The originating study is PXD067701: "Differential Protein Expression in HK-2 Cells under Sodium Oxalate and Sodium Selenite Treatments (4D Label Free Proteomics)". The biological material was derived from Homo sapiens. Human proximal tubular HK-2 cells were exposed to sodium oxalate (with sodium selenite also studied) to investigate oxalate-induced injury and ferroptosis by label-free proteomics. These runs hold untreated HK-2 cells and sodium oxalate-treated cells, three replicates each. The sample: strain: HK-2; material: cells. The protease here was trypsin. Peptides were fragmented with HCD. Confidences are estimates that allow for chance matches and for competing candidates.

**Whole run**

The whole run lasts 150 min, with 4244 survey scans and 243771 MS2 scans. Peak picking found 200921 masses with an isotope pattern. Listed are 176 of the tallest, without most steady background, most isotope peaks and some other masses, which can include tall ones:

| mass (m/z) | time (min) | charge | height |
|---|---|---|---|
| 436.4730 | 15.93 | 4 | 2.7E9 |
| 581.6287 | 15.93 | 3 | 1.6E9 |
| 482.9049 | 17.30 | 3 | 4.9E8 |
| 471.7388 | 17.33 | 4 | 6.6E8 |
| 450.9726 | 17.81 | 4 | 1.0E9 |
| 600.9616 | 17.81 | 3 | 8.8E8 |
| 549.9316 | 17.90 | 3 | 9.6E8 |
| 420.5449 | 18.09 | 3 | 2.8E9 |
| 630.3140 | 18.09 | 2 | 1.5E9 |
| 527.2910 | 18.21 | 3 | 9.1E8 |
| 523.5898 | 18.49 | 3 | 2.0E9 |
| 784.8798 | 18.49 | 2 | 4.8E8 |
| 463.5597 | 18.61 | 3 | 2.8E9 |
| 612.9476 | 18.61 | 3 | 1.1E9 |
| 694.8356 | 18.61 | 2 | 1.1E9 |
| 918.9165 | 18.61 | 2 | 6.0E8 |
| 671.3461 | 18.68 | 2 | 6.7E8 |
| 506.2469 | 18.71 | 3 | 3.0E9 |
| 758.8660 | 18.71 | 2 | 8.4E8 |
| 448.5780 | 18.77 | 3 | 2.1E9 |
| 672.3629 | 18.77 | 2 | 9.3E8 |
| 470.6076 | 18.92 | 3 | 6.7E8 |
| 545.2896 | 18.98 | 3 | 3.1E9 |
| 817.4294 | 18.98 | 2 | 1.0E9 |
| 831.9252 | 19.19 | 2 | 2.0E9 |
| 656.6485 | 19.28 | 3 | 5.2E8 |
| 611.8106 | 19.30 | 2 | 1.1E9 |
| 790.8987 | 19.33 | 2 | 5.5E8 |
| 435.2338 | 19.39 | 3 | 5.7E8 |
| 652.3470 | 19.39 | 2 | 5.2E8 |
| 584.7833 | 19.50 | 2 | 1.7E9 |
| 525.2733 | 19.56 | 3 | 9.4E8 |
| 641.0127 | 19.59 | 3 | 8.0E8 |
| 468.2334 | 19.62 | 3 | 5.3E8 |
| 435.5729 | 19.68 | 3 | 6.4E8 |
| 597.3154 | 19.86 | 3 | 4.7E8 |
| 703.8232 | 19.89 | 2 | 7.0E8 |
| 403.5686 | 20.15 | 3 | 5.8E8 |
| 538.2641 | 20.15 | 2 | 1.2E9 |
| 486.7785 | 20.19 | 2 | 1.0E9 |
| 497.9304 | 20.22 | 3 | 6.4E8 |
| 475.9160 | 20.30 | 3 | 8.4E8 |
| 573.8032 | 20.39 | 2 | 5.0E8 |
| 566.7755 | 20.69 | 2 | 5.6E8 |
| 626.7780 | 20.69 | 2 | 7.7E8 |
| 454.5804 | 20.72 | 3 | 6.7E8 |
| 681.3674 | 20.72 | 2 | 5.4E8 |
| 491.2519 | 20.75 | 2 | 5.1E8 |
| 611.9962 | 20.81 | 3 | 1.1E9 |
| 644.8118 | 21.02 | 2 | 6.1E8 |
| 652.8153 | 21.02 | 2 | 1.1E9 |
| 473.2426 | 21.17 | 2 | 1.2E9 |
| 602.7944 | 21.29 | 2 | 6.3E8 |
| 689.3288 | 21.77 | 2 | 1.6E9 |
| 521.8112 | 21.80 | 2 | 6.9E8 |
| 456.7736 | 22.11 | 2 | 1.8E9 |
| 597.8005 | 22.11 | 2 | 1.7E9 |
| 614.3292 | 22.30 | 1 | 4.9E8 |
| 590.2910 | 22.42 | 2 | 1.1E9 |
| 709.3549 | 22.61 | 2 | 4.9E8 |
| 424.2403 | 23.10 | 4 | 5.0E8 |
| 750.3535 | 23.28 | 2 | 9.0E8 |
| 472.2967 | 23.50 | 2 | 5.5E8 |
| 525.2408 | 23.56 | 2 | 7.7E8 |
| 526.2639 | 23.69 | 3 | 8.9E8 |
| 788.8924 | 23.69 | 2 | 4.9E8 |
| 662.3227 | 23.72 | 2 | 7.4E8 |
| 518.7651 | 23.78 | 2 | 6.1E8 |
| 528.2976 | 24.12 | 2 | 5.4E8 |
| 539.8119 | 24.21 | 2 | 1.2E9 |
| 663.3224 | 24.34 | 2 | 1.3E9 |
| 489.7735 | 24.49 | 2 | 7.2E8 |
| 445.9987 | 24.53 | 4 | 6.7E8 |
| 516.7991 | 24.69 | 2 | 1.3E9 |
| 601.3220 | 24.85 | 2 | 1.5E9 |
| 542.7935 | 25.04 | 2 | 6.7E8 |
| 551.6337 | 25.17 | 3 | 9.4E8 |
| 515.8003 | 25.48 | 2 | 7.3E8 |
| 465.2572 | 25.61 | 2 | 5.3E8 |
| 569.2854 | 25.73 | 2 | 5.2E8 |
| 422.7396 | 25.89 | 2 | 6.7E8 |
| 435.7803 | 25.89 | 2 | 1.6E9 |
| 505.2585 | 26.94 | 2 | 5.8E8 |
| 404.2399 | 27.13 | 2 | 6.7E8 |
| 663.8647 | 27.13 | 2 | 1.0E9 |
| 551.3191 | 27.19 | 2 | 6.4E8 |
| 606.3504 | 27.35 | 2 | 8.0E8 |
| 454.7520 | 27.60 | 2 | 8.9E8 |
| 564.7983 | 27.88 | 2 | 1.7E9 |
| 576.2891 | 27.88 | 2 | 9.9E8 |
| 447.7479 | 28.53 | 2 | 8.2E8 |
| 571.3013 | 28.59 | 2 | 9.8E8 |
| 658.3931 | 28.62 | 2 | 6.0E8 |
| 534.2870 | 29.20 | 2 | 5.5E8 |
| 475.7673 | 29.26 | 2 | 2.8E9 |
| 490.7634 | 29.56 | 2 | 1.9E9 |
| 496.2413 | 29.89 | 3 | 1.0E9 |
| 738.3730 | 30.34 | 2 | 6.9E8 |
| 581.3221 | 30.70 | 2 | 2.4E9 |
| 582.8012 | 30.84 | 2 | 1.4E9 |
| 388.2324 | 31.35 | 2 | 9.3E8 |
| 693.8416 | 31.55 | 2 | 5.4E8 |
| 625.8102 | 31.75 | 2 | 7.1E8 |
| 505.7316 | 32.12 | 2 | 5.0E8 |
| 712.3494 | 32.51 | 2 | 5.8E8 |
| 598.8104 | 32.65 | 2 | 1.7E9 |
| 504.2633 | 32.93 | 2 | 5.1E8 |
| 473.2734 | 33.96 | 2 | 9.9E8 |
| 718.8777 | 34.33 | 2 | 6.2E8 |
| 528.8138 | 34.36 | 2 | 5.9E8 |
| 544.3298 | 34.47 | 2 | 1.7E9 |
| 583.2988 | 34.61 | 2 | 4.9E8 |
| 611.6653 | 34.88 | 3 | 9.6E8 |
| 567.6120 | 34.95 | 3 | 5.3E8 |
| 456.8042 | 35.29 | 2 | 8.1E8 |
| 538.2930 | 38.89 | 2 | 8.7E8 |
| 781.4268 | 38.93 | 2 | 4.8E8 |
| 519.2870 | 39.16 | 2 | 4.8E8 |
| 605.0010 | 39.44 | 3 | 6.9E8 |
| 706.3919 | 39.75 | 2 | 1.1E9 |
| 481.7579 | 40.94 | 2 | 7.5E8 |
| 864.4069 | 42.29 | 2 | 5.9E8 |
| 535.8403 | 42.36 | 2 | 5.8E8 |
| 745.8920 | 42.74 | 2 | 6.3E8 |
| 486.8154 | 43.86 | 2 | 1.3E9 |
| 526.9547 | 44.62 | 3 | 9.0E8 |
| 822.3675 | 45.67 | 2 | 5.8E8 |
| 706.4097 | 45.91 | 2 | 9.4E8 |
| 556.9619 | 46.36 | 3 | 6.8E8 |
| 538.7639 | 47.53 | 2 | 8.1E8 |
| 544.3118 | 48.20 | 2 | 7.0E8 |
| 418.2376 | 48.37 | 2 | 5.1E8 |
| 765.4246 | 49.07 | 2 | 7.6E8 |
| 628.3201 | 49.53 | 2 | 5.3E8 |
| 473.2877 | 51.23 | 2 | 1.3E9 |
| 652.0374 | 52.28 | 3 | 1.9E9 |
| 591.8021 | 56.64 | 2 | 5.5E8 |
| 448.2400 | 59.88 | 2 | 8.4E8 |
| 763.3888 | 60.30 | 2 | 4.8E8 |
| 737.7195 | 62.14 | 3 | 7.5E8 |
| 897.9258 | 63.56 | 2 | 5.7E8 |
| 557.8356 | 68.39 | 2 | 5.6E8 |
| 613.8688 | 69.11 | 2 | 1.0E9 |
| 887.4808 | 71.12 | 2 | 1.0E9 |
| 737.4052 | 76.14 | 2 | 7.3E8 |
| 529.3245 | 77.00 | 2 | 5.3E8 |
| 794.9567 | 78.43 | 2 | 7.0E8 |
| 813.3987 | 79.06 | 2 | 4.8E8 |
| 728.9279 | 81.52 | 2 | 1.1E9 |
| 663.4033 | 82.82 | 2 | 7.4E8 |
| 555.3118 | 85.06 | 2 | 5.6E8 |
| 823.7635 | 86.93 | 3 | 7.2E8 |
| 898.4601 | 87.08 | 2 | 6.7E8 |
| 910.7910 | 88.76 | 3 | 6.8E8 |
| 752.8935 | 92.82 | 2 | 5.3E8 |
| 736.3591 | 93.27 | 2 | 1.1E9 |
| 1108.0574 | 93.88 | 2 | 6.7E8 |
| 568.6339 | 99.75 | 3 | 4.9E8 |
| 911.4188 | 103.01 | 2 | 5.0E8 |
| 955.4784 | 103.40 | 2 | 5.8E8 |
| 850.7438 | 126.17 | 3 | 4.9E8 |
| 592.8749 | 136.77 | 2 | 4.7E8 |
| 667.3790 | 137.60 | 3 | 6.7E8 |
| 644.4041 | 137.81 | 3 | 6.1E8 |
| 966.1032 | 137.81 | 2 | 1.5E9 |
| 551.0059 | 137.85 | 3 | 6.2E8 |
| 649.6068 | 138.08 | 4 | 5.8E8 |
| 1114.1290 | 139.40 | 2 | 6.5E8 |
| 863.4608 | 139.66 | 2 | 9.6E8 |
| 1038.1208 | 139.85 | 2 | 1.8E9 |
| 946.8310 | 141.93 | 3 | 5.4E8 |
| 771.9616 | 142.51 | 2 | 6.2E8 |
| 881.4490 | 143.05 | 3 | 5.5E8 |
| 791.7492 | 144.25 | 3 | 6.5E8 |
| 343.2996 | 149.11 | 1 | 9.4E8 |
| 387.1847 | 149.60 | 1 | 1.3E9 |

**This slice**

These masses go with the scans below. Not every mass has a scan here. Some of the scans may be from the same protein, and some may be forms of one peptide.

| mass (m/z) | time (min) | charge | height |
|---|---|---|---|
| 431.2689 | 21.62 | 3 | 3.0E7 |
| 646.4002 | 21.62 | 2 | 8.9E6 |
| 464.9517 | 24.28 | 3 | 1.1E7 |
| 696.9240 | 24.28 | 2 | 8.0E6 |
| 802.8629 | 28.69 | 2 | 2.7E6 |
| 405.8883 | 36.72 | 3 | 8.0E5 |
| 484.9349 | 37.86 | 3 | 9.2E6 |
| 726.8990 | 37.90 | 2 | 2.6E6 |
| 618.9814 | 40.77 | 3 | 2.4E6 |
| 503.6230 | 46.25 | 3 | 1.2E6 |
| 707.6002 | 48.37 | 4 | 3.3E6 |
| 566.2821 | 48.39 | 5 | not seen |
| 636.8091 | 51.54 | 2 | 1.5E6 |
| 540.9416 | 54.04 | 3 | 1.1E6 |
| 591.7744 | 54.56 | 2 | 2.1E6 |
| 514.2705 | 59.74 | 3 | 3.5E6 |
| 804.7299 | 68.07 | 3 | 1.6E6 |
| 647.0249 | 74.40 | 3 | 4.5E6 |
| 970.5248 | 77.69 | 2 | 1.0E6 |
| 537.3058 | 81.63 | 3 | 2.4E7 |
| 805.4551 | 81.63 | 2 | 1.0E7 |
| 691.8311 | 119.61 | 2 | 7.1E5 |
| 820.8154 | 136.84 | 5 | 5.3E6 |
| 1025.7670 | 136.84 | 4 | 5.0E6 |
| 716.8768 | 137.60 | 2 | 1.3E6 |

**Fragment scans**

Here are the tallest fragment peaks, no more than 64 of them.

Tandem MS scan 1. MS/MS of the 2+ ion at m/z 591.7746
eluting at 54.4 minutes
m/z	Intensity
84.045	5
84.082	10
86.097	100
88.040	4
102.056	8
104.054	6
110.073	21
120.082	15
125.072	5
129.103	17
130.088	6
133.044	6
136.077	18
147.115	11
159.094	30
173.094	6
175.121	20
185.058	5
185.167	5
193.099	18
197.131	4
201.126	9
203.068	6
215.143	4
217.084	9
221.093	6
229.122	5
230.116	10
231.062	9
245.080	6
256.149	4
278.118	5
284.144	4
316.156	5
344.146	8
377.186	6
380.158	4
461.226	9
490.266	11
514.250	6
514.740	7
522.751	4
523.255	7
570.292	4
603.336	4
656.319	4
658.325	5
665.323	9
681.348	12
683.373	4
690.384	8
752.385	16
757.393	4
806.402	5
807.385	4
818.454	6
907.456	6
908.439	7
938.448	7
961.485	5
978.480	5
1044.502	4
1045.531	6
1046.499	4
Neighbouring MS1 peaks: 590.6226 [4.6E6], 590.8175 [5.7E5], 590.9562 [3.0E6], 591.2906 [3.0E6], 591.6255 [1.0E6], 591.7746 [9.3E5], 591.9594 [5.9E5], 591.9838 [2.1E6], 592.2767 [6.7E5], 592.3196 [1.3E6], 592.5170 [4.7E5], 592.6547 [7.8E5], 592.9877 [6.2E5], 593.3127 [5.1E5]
Identified fragments: y1 at 147.115, y6 at 681.348, y7 at 752.385, b2 at 245.080, y1-H2O at 129.103, y1-NH3 at 130.088, y8-NH3^2 at 461.226, a1 at 88.040, a2 at 217.084, immonium E-H2O at 84.045, immonium K-NH3 at 84.082, immonium L/I at 86.097, immonium E at 102.056, immonium F at 120.082, immonium C(cam) at 133.044, immonium W at 159.094
Suggested sequence: DEWAGC(cam)FGIK (fair)
Source protein: SPARC (SPARC, P09486), if the peptide is right

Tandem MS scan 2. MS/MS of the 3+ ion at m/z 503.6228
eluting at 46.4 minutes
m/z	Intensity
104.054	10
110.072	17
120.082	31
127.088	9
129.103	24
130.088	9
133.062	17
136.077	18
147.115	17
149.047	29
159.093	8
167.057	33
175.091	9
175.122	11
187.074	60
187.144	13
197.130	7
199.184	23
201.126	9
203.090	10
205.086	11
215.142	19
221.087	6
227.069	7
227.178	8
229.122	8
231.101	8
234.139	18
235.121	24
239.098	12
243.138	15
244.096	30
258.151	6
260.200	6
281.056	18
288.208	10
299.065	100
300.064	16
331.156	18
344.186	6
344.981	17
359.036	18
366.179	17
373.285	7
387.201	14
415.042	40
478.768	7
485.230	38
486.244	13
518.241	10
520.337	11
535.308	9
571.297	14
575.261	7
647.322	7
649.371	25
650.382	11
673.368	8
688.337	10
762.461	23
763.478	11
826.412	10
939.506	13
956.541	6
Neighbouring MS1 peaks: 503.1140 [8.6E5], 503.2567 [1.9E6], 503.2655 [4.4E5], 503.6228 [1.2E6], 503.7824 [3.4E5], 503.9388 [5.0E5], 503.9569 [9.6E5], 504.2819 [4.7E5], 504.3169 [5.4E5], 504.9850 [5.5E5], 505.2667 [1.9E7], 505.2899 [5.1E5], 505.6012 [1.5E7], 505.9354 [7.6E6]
Identified fragments: y1 at 147.115, y7 at 826.412, y8 at 939.506, b2 at 215.142, b3 at 344.186, y1-H2O at 129.103, y1-NH3 at 130.088, b2-H2O at 197.130, b12-NH3^2 at 673.368, a2 at 187.144, immonium H at 110.072
Suggested sequence: LTELILDAQEHVK (fair)
Source protein: Nucleolar transcription factor 1 (UBTF, P17480), if the peptide is right

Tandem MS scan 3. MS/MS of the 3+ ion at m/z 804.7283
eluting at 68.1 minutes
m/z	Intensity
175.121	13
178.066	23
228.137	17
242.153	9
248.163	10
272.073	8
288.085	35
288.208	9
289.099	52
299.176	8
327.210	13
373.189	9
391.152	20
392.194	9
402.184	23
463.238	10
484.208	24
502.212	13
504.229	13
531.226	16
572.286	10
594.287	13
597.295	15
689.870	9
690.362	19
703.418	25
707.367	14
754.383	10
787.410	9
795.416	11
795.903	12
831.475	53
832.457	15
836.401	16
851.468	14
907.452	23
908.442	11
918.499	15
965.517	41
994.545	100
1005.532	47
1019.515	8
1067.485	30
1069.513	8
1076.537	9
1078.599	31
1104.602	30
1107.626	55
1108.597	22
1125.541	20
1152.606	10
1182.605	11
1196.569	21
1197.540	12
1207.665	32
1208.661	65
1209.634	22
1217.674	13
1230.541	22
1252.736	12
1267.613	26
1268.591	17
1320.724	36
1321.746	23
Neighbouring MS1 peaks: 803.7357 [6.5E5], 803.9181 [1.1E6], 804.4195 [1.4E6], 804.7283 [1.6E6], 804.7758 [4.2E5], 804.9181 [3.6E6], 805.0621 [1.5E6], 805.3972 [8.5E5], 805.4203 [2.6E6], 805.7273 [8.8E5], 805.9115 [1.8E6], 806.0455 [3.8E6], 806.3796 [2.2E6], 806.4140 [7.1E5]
Identified fragments: y3 at 392.194, y4 at 463.238, y5 at 594.287, y6 at 707.367, y7 at 836.401, y8 at 907.452, y9 at 1067.485, y10 at 1230.541, b3 at 327.210, b10 at 1069.513, b11 at 1182.605
Suggested sequence: PTKPPPNSYSLYC(cam)AELMANMK (good)
Source protein: Nucleolar transcription factor 1 (UBTF, P17480)

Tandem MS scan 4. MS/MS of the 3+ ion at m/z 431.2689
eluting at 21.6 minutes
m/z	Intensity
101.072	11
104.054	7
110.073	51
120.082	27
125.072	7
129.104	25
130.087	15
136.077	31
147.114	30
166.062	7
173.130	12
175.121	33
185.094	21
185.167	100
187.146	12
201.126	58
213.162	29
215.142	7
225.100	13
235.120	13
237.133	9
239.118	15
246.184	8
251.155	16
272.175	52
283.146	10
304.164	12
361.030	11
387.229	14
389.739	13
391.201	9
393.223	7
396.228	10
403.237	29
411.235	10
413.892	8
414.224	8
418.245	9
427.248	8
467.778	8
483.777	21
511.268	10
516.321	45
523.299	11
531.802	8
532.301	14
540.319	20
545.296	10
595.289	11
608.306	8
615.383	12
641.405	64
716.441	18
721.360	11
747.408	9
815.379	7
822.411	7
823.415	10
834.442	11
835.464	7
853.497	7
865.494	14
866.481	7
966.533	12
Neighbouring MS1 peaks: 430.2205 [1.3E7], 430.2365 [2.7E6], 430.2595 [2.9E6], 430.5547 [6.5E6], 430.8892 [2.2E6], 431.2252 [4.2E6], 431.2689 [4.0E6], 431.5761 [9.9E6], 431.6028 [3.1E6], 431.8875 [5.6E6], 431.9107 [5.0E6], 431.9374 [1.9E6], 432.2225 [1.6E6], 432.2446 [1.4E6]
Identified fragments: y1 at 147.114, y2 at 246.184, y6 at 641.405, y7^2 at 389.739, y8 at 865.494, y9^2 at 483.777, y10^2 at 540.319, b2 at 213.162, b8^2 at 403.237, y1-H2O at 129.104, y1-NH3 at 130.087, y10-NH3^2 at 531.802, a2 at 185.167, int PGQI at 396.228, immonium Q at 101.072, immonium H at 110.073
Suggested sequence: IVITSHPGQIVK (firm)
Source protein: DnaJ homolog subfamily A member 1 (DNAJA1, P31689)

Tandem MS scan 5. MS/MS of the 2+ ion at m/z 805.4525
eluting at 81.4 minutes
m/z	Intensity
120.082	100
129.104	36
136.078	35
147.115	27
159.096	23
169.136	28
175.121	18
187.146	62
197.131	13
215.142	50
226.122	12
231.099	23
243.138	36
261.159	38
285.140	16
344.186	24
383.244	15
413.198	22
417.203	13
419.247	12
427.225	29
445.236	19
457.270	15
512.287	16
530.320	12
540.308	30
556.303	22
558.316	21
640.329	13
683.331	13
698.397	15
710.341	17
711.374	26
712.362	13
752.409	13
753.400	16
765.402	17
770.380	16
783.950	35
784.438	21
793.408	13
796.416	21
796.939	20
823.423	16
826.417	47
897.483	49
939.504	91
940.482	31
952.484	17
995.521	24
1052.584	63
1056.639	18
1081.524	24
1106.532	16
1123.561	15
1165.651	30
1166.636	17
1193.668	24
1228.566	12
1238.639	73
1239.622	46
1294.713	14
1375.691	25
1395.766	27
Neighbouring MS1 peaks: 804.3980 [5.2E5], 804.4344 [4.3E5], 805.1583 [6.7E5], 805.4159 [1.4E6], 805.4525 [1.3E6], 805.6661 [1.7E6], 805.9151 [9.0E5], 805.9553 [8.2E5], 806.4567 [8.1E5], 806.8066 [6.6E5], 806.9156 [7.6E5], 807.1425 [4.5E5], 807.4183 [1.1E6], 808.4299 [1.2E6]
Identified fragments: y1 at 147.115, y3 at 383.244, y4 at 512.287, y6 at 711.374, y7 at 826.417, y8 at 939.504, y9 at 1052.584, y10 at 1165.651, y11 at 1294.713, y12 at 1395.766, y12^2 at 698.397, b2 at 215.142, b4 at 445.236, b5 at 558.316, y1-H2O at 129.104, b2-H2O at 197.131, b4-H2O at 427.225, b5-H2O at 540.308, a2 at 187.146, a5 at 530.320, precursor-NH3^2 at 796.939, int LTE at 344.186, int LTEL at 457.270
Suggested sequence: TLTELILDAQEHVK (firm)
Source protein: Nucleolar transcription factor 1 (UBTF, P17480)

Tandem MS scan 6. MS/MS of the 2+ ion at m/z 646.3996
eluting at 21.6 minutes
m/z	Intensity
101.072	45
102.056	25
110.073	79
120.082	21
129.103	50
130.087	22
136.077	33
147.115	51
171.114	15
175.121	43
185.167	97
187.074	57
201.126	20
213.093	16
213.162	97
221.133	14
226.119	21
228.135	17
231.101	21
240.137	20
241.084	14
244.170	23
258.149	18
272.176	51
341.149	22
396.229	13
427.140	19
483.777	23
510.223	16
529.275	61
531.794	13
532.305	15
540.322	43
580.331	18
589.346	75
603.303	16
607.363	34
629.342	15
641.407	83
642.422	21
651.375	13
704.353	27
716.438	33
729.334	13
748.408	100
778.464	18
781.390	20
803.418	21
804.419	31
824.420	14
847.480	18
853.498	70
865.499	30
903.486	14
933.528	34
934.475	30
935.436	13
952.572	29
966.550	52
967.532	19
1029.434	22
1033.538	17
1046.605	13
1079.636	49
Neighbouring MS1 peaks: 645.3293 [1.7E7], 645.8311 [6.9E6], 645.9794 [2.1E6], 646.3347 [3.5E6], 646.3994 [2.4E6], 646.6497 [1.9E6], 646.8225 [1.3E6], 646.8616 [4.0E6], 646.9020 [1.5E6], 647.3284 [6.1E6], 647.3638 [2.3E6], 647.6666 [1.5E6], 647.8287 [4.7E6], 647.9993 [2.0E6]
Same neutral mass as scan 4, in a different charge state and at about the same time. Shared peaks include that scan's b2, y1, y6, y8, y9^2 and y10^2.
Identified fragments: y1 at 147.115, y6 at 641.407, y7 at 778.464, y8 at 865.499, y9 at 966.550, y9^2 at 483.777, y10 at 1079.636, y10^2 at 540.322, b2 at 213.162, b9 at 933.528, b10 at 1046.605, y1-H2O at 129.103, y1-NH3 at 130.087, a2 at 185.167, int PGQI at 396.229, immonium Q at 101.072, immonium H at 110.073
Suggested sequence: IVITSHPGQIVK (firm)
Source protein: DnaJ homolog subfamily A member 1 (DNAJA1, P31689)

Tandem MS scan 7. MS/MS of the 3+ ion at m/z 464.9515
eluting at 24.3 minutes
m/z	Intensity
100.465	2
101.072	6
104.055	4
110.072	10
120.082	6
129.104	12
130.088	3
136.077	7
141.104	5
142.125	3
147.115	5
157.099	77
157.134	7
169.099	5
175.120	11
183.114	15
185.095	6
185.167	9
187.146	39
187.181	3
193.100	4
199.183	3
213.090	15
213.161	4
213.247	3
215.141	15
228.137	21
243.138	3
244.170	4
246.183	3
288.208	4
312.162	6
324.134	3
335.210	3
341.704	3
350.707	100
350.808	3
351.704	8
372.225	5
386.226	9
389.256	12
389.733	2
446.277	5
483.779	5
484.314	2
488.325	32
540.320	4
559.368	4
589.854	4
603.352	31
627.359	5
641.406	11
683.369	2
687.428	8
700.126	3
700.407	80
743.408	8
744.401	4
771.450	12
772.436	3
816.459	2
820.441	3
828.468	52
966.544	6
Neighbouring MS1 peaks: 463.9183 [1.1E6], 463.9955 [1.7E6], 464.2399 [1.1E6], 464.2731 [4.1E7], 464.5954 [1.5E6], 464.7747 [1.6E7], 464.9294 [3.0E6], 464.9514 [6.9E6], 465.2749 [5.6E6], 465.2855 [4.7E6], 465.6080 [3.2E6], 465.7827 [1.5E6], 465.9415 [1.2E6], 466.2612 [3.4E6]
Against scan 4, this peptide measures about 101.05 Da heavier. The peaks in common include scan 4's y1, y2, y6, y7^2, y9^2 and y10^2. Shifted by that mass: scan 4's y8 to 966.544 (y9 here).
Identified fragments: y1 at 147.115, y2 at 246.183, y4^2 at 244.170, y6 at 641.406, y7^2 at 389.733, y9 at 966.544, y9^2 at 483.779, y10^2 at 540.320, y11^2 at 589.854, b2 at 215.141, y1-H2O at 129.104, y1-NH3 at 130.088, a2 at 187.146, immonium Q at 101.072, immonium H at 110.072
Suggested sequence: TIVITSHPGQIVK (good)
Source protein: DnaJ homolog subfamily A member 1 (DNAJA1, P31689)

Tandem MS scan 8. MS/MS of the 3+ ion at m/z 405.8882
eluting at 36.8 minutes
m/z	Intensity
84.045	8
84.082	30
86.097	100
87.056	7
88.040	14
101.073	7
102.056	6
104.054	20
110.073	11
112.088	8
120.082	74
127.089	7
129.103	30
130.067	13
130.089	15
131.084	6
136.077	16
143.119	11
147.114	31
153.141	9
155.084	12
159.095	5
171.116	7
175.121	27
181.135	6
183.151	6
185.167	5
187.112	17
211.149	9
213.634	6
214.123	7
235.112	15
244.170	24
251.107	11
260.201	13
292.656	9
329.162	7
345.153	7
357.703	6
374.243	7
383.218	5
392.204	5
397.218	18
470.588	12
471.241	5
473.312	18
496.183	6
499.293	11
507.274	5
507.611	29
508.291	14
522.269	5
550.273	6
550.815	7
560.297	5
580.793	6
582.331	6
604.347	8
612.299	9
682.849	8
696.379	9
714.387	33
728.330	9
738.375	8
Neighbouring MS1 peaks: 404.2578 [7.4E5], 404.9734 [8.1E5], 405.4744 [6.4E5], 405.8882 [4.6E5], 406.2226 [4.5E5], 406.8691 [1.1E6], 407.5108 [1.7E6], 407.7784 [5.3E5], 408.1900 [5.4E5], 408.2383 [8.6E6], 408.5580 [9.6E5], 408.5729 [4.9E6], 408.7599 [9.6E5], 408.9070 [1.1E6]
Identified fragments: y1 at 147.114, y2 at 260.201, y3 at 374.243, y4 at 473.312, y5 at 604.347, y9^2 at 550.815, b3 at 329.162, b5 at 612.299, y1-H2O at 129.103, y1-NH3 at 130.089, a1 at 88.040, immonium K-NH3 at 84.082, immonium L/I at 86.097, immonium N at 87.056, immonium M at 104.054, immonium R-NH3 at 112.088, immonium W at 159.095
Suggested sequence: DGRPWMVNIK (firm)
Source protein: Complex I intermediate-associated protein 30, mitochondrial (NDUFAF1, Q9Y375)

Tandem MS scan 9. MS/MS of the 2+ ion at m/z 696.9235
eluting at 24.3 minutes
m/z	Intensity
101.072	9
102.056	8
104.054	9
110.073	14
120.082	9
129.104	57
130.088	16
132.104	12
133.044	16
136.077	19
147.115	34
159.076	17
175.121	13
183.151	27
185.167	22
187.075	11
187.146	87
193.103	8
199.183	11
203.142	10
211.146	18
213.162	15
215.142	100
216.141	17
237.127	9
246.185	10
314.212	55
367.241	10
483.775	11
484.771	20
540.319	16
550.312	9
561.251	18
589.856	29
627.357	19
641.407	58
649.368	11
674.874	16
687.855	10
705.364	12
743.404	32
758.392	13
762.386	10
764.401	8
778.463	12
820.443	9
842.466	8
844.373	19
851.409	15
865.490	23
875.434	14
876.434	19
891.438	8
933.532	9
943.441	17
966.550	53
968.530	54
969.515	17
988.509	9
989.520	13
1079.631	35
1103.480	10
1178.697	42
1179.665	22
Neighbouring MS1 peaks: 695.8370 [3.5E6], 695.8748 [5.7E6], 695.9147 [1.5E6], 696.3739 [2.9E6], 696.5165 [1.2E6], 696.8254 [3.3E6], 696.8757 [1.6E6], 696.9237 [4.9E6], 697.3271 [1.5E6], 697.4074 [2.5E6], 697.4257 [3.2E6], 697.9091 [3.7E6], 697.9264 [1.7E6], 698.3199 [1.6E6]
The same neutral mass as scan 7, at another charge and at about the same time. Recurring here: that scan's b2, y1, y2, y6, y9, y9^2, y10^2 and y11^2.
Identified fragments: y1 at 147.115, y2 at 246.185, y6 at 641.407, y7 at 778.463, y8 at 865.490, y9 at 966.550, y9^2 at 483.775, y10 at 1079.631, y10^2 at 540.319, y11 at 1178.697, y11^2 at 589.856, b2 at 215.142, b3 at 314.212, y1-H2O at 129.104, y1-NH3 at 130.088, a2 at 187.146, int IV-CO at 185.167, int IV at 213.162, immonium Q at 101.072, immonium H at 110.073
Suggested sequence: TIVITSHPGQIVK (firm)
Source protein: DnaJ homolog subfamily A member 1 (DNAJA1, P31689)

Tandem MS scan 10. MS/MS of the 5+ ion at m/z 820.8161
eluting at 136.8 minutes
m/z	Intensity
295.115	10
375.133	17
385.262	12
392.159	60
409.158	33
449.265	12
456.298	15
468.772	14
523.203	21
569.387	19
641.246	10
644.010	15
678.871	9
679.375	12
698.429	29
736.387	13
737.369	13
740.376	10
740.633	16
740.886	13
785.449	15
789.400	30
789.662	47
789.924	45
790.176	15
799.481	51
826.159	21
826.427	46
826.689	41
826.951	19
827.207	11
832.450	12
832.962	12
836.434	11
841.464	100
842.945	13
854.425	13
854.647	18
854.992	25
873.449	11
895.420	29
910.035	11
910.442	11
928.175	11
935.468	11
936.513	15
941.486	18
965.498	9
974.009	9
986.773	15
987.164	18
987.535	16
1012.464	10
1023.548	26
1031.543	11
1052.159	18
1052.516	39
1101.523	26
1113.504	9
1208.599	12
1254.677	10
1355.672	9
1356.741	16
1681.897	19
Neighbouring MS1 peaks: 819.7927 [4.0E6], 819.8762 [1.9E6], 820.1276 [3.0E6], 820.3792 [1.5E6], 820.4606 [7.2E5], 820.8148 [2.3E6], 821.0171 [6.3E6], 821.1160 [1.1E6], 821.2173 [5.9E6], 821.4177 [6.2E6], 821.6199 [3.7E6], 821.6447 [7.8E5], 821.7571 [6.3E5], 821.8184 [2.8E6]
Identified fragments: y3 at 385.262, y4 at 456.298, y5 at 569.387, y6 at 698.429, y7 at 799.481, y8 at 936.513, y8^2 at 468.772, y9 at 1023.548, y12 at 1356.741, y12^2 at 678.871, y13^2 at 736.387, y15 at 1681.897, y15^2 at 841.464, y17^2 at 974.009, y18^2 at 1031.543, y22^3 at 836.434, b3 at 392.159, b4 at 523.203, y15-H2O^2 at 832.450, y17-NH3^2 at 965.498, b3-NH3 at 375.133, int YNM at 409.158, y12^2 M+1 at 679.375
Suggested sequence: NYNMYIFPVHWQFGQLDQHPIDGYLSHTELAPLR (good)
Source protein: SPARC (SPARC, P09486)

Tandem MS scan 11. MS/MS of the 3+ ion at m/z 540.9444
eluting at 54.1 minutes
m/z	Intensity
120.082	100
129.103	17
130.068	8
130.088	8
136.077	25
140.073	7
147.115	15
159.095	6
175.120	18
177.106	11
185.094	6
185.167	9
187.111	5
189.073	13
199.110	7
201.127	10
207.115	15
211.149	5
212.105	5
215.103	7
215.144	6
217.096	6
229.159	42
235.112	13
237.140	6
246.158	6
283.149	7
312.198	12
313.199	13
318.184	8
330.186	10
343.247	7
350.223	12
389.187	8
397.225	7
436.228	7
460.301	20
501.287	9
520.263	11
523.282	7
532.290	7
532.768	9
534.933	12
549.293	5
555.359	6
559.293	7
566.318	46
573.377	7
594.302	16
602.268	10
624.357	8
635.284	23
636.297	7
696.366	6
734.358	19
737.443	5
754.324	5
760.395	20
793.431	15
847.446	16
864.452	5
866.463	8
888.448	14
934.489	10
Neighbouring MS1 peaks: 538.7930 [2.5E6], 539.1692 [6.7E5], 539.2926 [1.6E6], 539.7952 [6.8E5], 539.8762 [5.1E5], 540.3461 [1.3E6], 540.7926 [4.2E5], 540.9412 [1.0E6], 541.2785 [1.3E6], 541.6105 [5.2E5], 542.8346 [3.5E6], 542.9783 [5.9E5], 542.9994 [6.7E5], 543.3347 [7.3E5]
Identified fragments: y1 at 175.120, y4 at 566.318, y6 at 760.395, y7 at 888.448, y10^2 at 594.302, y4-NH3 at 549.293, b2-H2O at 212.105, b6-H2O at 602.268, precursor-H2O^3 at 534.933, immonium F at 120.082
Suggested sequence: QTGFADIQGHPFFR (fair)
Source protein: Protein kinase C iota type (PRKCI, P41743), if the peptide is right

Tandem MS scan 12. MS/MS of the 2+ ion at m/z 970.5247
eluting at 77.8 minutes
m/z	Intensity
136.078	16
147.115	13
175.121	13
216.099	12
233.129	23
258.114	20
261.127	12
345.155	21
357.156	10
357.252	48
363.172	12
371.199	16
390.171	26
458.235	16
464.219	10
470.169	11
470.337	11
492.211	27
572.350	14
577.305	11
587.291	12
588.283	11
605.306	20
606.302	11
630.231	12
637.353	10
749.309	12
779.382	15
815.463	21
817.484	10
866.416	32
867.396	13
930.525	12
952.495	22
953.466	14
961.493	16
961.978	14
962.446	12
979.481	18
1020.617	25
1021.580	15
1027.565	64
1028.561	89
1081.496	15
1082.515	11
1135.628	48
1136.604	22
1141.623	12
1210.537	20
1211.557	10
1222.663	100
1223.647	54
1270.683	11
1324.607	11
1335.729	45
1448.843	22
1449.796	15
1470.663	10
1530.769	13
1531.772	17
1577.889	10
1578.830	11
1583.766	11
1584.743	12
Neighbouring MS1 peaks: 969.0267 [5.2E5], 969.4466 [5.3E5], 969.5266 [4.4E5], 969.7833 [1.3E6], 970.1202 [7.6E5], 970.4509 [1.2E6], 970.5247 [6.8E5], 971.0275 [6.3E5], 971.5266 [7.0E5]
Identified fragments: y1 at 147.115, y3 at 357.252, y4 at 470.337, y9 at 1021.580, y10 at 1135.628, y11 at 1222.663, y12 at 1335.729, y13 at 1448.843, y14 at 1577.889, b3 at 363.172, b4 at 492.211, b5 at 605.306, b13 at 1470.663, b14 at 1583.766, b3-H2O at 345.155, b5-H2O at 587.291, a4 at 464.219, a5 at 577.305, precursor-H2O^2 at 961.493, precursor-NH3^2 at 961.978
Suggested sequence: FSQELLSNGELN(deam)HLPLK (fair) or FSQELLSN(deam)GELNHLPLK (speculative)
Source protein: Nucleolar transcription factor 1 (UBTF, P17480)

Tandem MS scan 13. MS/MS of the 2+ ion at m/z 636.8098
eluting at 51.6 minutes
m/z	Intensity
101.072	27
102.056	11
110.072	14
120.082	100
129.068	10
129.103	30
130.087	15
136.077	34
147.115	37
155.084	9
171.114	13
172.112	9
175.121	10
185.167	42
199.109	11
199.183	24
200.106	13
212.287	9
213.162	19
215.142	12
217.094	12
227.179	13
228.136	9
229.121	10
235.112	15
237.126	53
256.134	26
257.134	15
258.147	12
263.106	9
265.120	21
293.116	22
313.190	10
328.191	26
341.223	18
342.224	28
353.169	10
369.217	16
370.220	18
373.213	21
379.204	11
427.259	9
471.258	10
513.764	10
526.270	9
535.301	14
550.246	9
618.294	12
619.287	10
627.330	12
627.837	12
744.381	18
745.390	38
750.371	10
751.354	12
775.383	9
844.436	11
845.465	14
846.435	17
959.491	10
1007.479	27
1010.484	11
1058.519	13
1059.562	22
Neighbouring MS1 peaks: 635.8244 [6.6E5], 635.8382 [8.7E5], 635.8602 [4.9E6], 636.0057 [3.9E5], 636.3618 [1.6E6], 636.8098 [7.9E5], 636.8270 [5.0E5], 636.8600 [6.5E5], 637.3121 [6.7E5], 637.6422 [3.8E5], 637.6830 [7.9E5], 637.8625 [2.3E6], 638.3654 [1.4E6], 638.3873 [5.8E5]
Identified fragments: y1 at 147.115, y3 at 379.204, y4 at 526.270, y8 at 1010.484, b2 at 263.106, y1-H2O at 129.103, y1-NH3 at 130.087, y6-NH3 at 750.371, a2 at 235.112, immonium Q at 101.072, immonium E at 102.056, immonium F at 120.082
Suggested sequence: FDNEQLFTMK (tentative)
Source protein: Protein kinase C iota type (PRKCI, P41743), if the peptide is right

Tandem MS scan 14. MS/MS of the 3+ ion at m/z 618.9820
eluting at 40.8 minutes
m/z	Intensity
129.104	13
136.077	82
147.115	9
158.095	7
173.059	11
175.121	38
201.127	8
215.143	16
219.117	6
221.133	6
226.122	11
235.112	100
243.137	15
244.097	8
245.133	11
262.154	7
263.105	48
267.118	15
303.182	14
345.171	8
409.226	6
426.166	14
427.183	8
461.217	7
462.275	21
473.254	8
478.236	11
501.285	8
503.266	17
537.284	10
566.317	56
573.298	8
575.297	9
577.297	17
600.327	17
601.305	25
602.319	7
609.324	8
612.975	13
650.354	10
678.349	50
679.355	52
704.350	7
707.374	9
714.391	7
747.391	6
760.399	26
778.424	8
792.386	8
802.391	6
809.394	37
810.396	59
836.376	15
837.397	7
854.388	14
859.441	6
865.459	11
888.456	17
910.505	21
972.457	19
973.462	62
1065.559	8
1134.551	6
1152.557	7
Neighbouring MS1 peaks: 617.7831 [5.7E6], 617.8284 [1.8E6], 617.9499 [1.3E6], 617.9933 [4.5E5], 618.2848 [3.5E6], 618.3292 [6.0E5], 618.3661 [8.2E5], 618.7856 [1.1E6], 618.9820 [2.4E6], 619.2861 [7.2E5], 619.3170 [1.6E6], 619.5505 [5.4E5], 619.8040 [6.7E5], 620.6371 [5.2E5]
Identified fragments: y1 at 175.121, y4 at 566.317, y6 at 760.399, y7 at 888.456, y15^2 at 859.441, b8 at 854.388, b11 at 1152.557, y1-NH3 at 158.095, y14-NH3^2 at 802.391, b3-H2O at 345.171, b8-H2O at 836.376, b11-H2O at 1134.551, precursor-H2O^3 at 612.975
Suggested sequence: HPQTGFADIQGHPFFR (good)
Source protein: Protein kinase C iota type (PRKCI, P41743)

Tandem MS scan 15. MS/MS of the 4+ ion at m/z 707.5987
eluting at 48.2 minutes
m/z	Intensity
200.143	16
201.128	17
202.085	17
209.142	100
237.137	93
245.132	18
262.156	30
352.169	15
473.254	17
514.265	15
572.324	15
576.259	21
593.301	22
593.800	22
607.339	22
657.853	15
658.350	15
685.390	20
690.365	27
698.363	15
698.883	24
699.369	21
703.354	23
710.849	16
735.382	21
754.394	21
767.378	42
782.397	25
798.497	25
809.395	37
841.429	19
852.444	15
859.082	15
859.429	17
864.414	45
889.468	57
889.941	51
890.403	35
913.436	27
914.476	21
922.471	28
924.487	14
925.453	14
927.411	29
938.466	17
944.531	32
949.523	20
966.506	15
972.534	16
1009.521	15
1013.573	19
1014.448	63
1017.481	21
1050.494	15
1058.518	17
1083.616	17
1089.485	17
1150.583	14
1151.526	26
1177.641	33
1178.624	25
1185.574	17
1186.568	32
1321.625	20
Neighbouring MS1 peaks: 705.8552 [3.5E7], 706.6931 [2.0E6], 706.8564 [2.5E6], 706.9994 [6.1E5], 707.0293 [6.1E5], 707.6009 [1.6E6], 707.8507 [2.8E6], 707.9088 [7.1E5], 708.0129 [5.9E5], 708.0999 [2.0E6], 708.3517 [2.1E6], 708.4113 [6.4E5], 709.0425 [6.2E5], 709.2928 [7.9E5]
Identified fragments: y2 at 262.156, y6 at 767.378, y7 at 927.411, y8 at 1014.448, y9 at 1151.526, y9^2 at 576.259, y11 at 1321.625, y12^2 at 710.849, y15^3 at 593.301, y18^2 at 1058.518, y22^3 at 864.414, b2 at 237.137, b8 at 913.436, b9 at 1050.494, b14^2 at 782.397, y2-NH3 at 245.132, a2 at 209.142, precursor-NH3^4 at 703.354
Suggested sequence: HVFEQASNHPFLVGLHSC(cam)FQTESR (good)
Source protein: Protein kinase C iota type (PRKCI, P41743)

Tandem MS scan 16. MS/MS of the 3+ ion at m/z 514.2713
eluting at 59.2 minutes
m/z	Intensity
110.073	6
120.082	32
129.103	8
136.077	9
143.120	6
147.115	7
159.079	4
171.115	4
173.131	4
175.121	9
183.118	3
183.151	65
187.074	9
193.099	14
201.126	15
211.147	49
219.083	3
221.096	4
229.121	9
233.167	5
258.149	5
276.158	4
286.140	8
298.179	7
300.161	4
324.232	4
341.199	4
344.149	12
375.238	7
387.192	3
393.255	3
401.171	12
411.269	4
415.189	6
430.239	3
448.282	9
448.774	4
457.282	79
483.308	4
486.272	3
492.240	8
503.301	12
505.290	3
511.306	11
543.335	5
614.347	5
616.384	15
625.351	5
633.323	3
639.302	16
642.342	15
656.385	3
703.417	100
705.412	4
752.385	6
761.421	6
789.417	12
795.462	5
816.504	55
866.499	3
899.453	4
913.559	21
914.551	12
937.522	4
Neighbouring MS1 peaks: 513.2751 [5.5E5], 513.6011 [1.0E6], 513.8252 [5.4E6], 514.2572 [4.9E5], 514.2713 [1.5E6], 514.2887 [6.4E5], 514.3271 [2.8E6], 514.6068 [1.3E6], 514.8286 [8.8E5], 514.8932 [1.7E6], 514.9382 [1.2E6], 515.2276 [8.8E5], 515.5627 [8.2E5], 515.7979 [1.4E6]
Identified fragments: y1 at 147.115, y2 at 276.158, y4 at 492.240, y5 at 639.302, y6 at 752.385, y7 at 899.453, b5 at 511.306, b6 at 642.342, b7 at 789.417, b11^2 at 633.323, y1-H2O at 129.103, y2-H2O at 258.149, y3-H2O at 387.192, a5 at 483.308, a6 at 614.347, a7 at 761.421, immonium F at 120.082
Suggested sequence: RPVSAMFIFSEEK (good)
Source protein: Nucleolar transcription factor 1 (UBTF, P17480)

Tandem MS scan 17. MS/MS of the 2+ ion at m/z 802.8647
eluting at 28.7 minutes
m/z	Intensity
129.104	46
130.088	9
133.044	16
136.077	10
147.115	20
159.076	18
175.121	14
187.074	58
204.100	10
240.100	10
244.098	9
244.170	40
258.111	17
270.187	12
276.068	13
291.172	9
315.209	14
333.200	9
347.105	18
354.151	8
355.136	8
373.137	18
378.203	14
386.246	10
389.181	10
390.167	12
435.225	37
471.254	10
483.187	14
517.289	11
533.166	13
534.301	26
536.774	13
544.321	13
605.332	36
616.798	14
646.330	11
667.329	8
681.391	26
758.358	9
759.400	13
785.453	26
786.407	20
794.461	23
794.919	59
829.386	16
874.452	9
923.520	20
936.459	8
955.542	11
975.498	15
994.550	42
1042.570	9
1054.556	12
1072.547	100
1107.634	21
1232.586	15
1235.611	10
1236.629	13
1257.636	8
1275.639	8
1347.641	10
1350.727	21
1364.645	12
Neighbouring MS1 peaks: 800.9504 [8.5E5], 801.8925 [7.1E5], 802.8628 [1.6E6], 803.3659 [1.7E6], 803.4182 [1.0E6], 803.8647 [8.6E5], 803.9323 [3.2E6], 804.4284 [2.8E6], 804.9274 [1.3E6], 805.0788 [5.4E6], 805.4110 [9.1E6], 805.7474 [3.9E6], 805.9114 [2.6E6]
Identified fragments: y1 at 147.115, y2 at 244.170, y3 at 315.209, y4 at 386.246, y5 at 517.289, y6 at 646.330, y7 at 759.400, y8 at 874.452, y9 at 975.498, y10 at 1072.547, y10^2 at 536.774, y11 at 1232.586, y11^2 at 616.798, b2 at 187.074, b3 at 258.111, b4 at 373.137, b5 at 533.166, y1-H2O at 129.104, y1-NH3 at 130.088, y10-H2O at 1054.556, b3-H2O at 240.100, b4-H2O at 355.136, a2 at 159.076, int ADC(cam) at 347.105, immonium C(cam) at 133.044
Suggested sequence: GEADC(cam)PTDLEMAAPK (firm)
Source protein: Nucleolar transcription factor 1 (UBTF, P17480)

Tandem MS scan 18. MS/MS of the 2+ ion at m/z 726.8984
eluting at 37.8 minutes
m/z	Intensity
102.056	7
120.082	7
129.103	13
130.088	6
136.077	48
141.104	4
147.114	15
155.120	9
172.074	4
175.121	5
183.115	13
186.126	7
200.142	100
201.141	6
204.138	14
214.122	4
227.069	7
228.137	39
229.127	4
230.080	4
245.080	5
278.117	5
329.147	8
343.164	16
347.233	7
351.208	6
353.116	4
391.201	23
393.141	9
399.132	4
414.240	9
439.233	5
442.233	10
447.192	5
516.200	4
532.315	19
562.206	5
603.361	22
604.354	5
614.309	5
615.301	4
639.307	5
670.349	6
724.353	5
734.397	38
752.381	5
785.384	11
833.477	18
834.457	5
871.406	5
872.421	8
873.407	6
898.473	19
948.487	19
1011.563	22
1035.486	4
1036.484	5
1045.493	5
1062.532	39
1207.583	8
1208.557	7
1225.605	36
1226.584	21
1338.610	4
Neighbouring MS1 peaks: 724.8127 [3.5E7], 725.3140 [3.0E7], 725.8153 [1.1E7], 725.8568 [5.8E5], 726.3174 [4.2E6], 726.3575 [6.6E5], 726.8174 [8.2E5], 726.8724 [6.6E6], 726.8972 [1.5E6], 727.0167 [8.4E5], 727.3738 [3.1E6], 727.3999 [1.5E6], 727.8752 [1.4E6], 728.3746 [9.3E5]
Identified fragments: y1 at 147.114, y6 at 670.349, y7 at 785.384, y8 at 898.473, y9 at 1011.563, b3 at 343.164, b4 at 442.233, y1-H2O at 129.103, y1-NH3 at 130.088, a4 at 414.240, immonium E at 102.056
Suggested sequence: LDNVLLDSEGHIK (good)
Source protein: Protein kinase C iota type (PRKCI, P41743)

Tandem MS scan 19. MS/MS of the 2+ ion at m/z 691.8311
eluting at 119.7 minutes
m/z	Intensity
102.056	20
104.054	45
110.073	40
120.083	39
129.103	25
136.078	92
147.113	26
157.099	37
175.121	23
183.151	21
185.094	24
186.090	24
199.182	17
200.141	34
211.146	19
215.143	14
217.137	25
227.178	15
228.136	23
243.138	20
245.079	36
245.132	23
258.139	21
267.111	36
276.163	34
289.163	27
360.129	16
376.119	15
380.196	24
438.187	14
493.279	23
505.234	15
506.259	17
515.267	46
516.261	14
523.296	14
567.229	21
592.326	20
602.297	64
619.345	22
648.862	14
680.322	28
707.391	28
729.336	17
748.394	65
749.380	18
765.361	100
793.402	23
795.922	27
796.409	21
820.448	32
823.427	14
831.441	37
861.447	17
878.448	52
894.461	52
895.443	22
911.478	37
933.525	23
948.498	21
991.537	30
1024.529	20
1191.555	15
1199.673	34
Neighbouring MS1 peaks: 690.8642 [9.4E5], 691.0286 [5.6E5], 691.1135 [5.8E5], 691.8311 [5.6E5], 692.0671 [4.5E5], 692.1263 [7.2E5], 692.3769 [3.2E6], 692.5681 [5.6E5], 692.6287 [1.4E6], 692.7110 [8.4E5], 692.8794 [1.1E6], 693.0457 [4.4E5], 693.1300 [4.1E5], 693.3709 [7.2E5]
Identified fragments: y1 at 147.113, y3 at 438.187, y4 at 567.229, y5 at 680.322, y6 at 793.402, y7 at 894.461, b2 at 245.079, b3 at 376.119, y1-H2O at 129.103, a1 at 102.056, immonium M at 104.054
Suggested sequence: EDMLTLLEC(cam)MK (good)
Source protein: Nucleolar transcription factor 1 (UBTF, P17480)

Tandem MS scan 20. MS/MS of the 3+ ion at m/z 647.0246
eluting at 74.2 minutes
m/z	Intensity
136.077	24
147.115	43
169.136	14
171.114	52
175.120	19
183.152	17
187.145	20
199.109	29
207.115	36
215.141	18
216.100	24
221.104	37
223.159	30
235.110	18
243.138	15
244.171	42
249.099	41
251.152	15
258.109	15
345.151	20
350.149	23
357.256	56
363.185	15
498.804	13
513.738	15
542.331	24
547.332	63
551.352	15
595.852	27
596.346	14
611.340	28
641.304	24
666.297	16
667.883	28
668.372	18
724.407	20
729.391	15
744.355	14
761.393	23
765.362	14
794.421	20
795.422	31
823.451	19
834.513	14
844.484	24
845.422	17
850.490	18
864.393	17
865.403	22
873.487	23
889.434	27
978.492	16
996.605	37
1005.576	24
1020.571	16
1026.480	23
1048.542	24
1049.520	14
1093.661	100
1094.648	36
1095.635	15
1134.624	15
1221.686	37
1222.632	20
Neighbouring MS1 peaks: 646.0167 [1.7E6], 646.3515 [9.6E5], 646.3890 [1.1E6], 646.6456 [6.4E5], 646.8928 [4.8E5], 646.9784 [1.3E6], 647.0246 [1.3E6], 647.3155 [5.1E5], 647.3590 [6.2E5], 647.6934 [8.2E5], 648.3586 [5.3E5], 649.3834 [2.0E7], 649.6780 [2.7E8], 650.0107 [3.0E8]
Identified fragments: y1 at 147.115, y3 at 357.256, y7 at 834.513, y9 at 1020.571, y10 at 1134.624, y11 at 1221.686, y11^2 at 611.340, y12^2 at 667.883, y13^2 at 724.407, b2 at 235.110, b3-H2O at 345.151, a2 at 207.115
Suggested sequence: FSQELLSNGELNHLPLK (firm)
Source protein: Nucleolar transcription factor 1 (UBTF, P17480)

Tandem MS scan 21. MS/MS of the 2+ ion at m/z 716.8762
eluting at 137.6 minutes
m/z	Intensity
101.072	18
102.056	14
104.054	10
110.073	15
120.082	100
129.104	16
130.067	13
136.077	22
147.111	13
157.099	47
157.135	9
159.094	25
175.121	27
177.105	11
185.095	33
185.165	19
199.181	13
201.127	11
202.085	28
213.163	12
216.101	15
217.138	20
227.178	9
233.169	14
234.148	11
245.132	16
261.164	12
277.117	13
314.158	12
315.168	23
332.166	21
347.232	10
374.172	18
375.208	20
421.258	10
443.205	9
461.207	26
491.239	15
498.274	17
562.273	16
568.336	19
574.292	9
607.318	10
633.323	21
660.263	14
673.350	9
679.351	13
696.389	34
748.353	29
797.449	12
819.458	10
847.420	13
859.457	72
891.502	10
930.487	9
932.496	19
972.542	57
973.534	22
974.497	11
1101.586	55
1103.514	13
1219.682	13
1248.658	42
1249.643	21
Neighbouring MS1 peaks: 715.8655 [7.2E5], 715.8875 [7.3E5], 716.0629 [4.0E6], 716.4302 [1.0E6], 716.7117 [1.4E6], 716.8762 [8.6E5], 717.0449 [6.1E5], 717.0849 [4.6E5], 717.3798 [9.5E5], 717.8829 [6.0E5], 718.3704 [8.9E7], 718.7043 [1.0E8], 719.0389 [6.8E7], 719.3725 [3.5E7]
Identified fragments: y1 at 175.121, y3 at 421.258, y4 at 568.336, y5 at 696.389, y6 at 859.457, y7 at 972.542, y8 at 1101.586, y9 at 1248.658, y10^2 at 673.350, b2 at 185.095, b3 at 332.166, b4 at 461.207, b5 at 574.292, b3-H2O at 314.158, b4-H2O at 443.205, b7-H2O at 847.420, a2 at 157.099, int PF-CO at 217.138, int PF at 245.132, immonium Q at 101.072, immonium E at 102.056, immonium F at 120.082, immonium Y at 136.077
Suggested sequence: SPFELYQFFVR (firm)
Source protein: Tyrosine--tRNA ligase, mitochondrial (YARS2, Q9Y2Z4)

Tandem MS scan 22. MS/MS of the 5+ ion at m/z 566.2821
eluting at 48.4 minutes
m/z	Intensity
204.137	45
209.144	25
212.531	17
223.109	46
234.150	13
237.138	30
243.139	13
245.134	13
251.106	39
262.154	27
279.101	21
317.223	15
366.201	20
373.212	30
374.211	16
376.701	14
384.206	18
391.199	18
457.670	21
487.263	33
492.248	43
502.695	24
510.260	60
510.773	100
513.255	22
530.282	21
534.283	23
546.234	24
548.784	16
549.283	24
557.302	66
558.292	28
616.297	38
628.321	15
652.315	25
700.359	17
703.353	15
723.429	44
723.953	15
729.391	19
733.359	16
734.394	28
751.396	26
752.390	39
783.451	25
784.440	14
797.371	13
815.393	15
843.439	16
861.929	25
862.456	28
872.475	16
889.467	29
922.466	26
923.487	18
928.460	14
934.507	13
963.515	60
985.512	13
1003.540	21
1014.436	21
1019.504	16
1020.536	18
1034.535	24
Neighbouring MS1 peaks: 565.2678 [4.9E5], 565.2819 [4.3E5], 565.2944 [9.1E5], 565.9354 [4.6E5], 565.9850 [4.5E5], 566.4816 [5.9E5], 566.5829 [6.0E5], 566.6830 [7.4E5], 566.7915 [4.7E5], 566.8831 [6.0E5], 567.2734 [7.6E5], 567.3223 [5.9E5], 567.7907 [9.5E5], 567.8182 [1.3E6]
The same neutral mass as scan 15, in a different charge state and at about the same time. Shared peaks include scan 15's b2, y2 and y8.
Identified fragments: y2 at 262.154, y3 at 391.199, y4 at 492.248, y8 at 1014.436, y21^3 at 815.393, b2 at 237.138, b3 at 384.206, b4 at 513.255, y11-H2O^2 at 652.315, b3-H2O at 366.201, a2 at 209.144
Suggested sequence: HVFEQASNHPFLVGLHSC(cam)FQTESR (good)
Source protein: Protein kinase C iota type (PRKCI, P41743)

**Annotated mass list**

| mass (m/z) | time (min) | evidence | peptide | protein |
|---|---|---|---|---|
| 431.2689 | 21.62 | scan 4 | IVITSHPGQIVK | DNAJA1 |
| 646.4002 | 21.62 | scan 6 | IVITSHPGQIVK | DNAJA1 |
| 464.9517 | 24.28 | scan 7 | TIVITSHPGQIVK | DNAJA1 |
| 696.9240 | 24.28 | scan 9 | TIVITSHPGQIVK | DNAJA1 |
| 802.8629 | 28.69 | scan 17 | GEADC(cam)PTDLEMAAPK | UBTF |
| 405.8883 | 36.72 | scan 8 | DGRPWMVNIK | NDUFAF1 |
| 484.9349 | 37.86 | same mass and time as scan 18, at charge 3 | LDNVLLDSEGHIK | PRKCI |
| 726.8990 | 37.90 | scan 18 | LDNVLLDSEGHIK | PRKCI |
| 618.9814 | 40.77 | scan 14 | HPQTGFADIQGHPFFR | PRKCI |
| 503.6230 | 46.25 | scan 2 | LTELILDAQEHVK (uncertain) | UBTF, if the peptide is right |
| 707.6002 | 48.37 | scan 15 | HVFEQASNHPFLVGLHSC(cam)FQTESR | PRKCI |
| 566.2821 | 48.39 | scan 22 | HVFEQASNHPFLVGLHSC(cam)FQTESR | PRKCI |
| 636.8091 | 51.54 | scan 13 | FDNEQLFTMK (uncertain) | PRKCI, if the peptide is right |
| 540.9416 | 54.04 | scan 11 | QTGFADIQGHPFFR (uncertain) | PRKCI, if the peptide is right |
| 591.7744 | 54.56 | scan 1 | DEWAGC(cam)FGIK (uncertain) | SPARC, if the peptide is right |
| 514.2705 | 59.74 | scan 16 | RPVSAMFIFSEEK | UBTF |
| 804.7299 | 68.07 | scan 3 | PTKPPPNSYSLYC(cam)AELMANMK | UBTF |
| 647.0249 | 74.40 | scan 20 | FSQELLSNGELNHLPLK | UBTF |
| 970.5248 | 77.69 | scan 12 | FSQELLSNGELN(deam)HLPLK (site uncertain) | UBTF |
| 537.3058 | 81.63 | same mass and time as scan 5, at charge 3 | TLTELILDAQEHVK | UBTF |
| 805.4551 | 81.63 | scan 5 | TLTELILDAQEHVK | UBTF |
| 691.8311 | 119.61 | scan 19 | EDMLTLLEC(cam)MK | UBTF |
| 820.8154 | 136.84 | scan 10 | NYNMYIFPVHWQFGQLDQHPIDGYLSHTELAPLR | SPARC |
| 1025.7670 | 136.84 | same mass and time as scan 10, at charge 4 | NYNMYIFPVHWQFGQLDQHPIDGYLSHTELAPLR | SPARC |
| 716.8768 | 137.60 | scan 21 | SPFELYQFFVR | YARS2 |

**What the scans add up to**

- Scans 3, 5, 12, 16, 17, 19 and 20: 6 peptides of Nucleolar transcription factor 1 (UBTF, P17480). These scans cover residues 3-17, 25-35, 84-97, 297-317, 409-421 and 578-594 of its 764 residues. Scan 2 may belong here too.
- Scans 4, 6, 7 and 9: 2 peptides of DnaJ homolog subfamily A member 1 (DNAJA1, P31689). These scans cover residues 284-296 of its 397 residues.
- Scans 14, 15, 18 and 22: 3 peptides of Protein kinase C iota type (PRKCI, P41743). These scans cover residues 304-327, 381-393 and 508-523 of its 596 residues. Scans 11 and 13 may belong here too.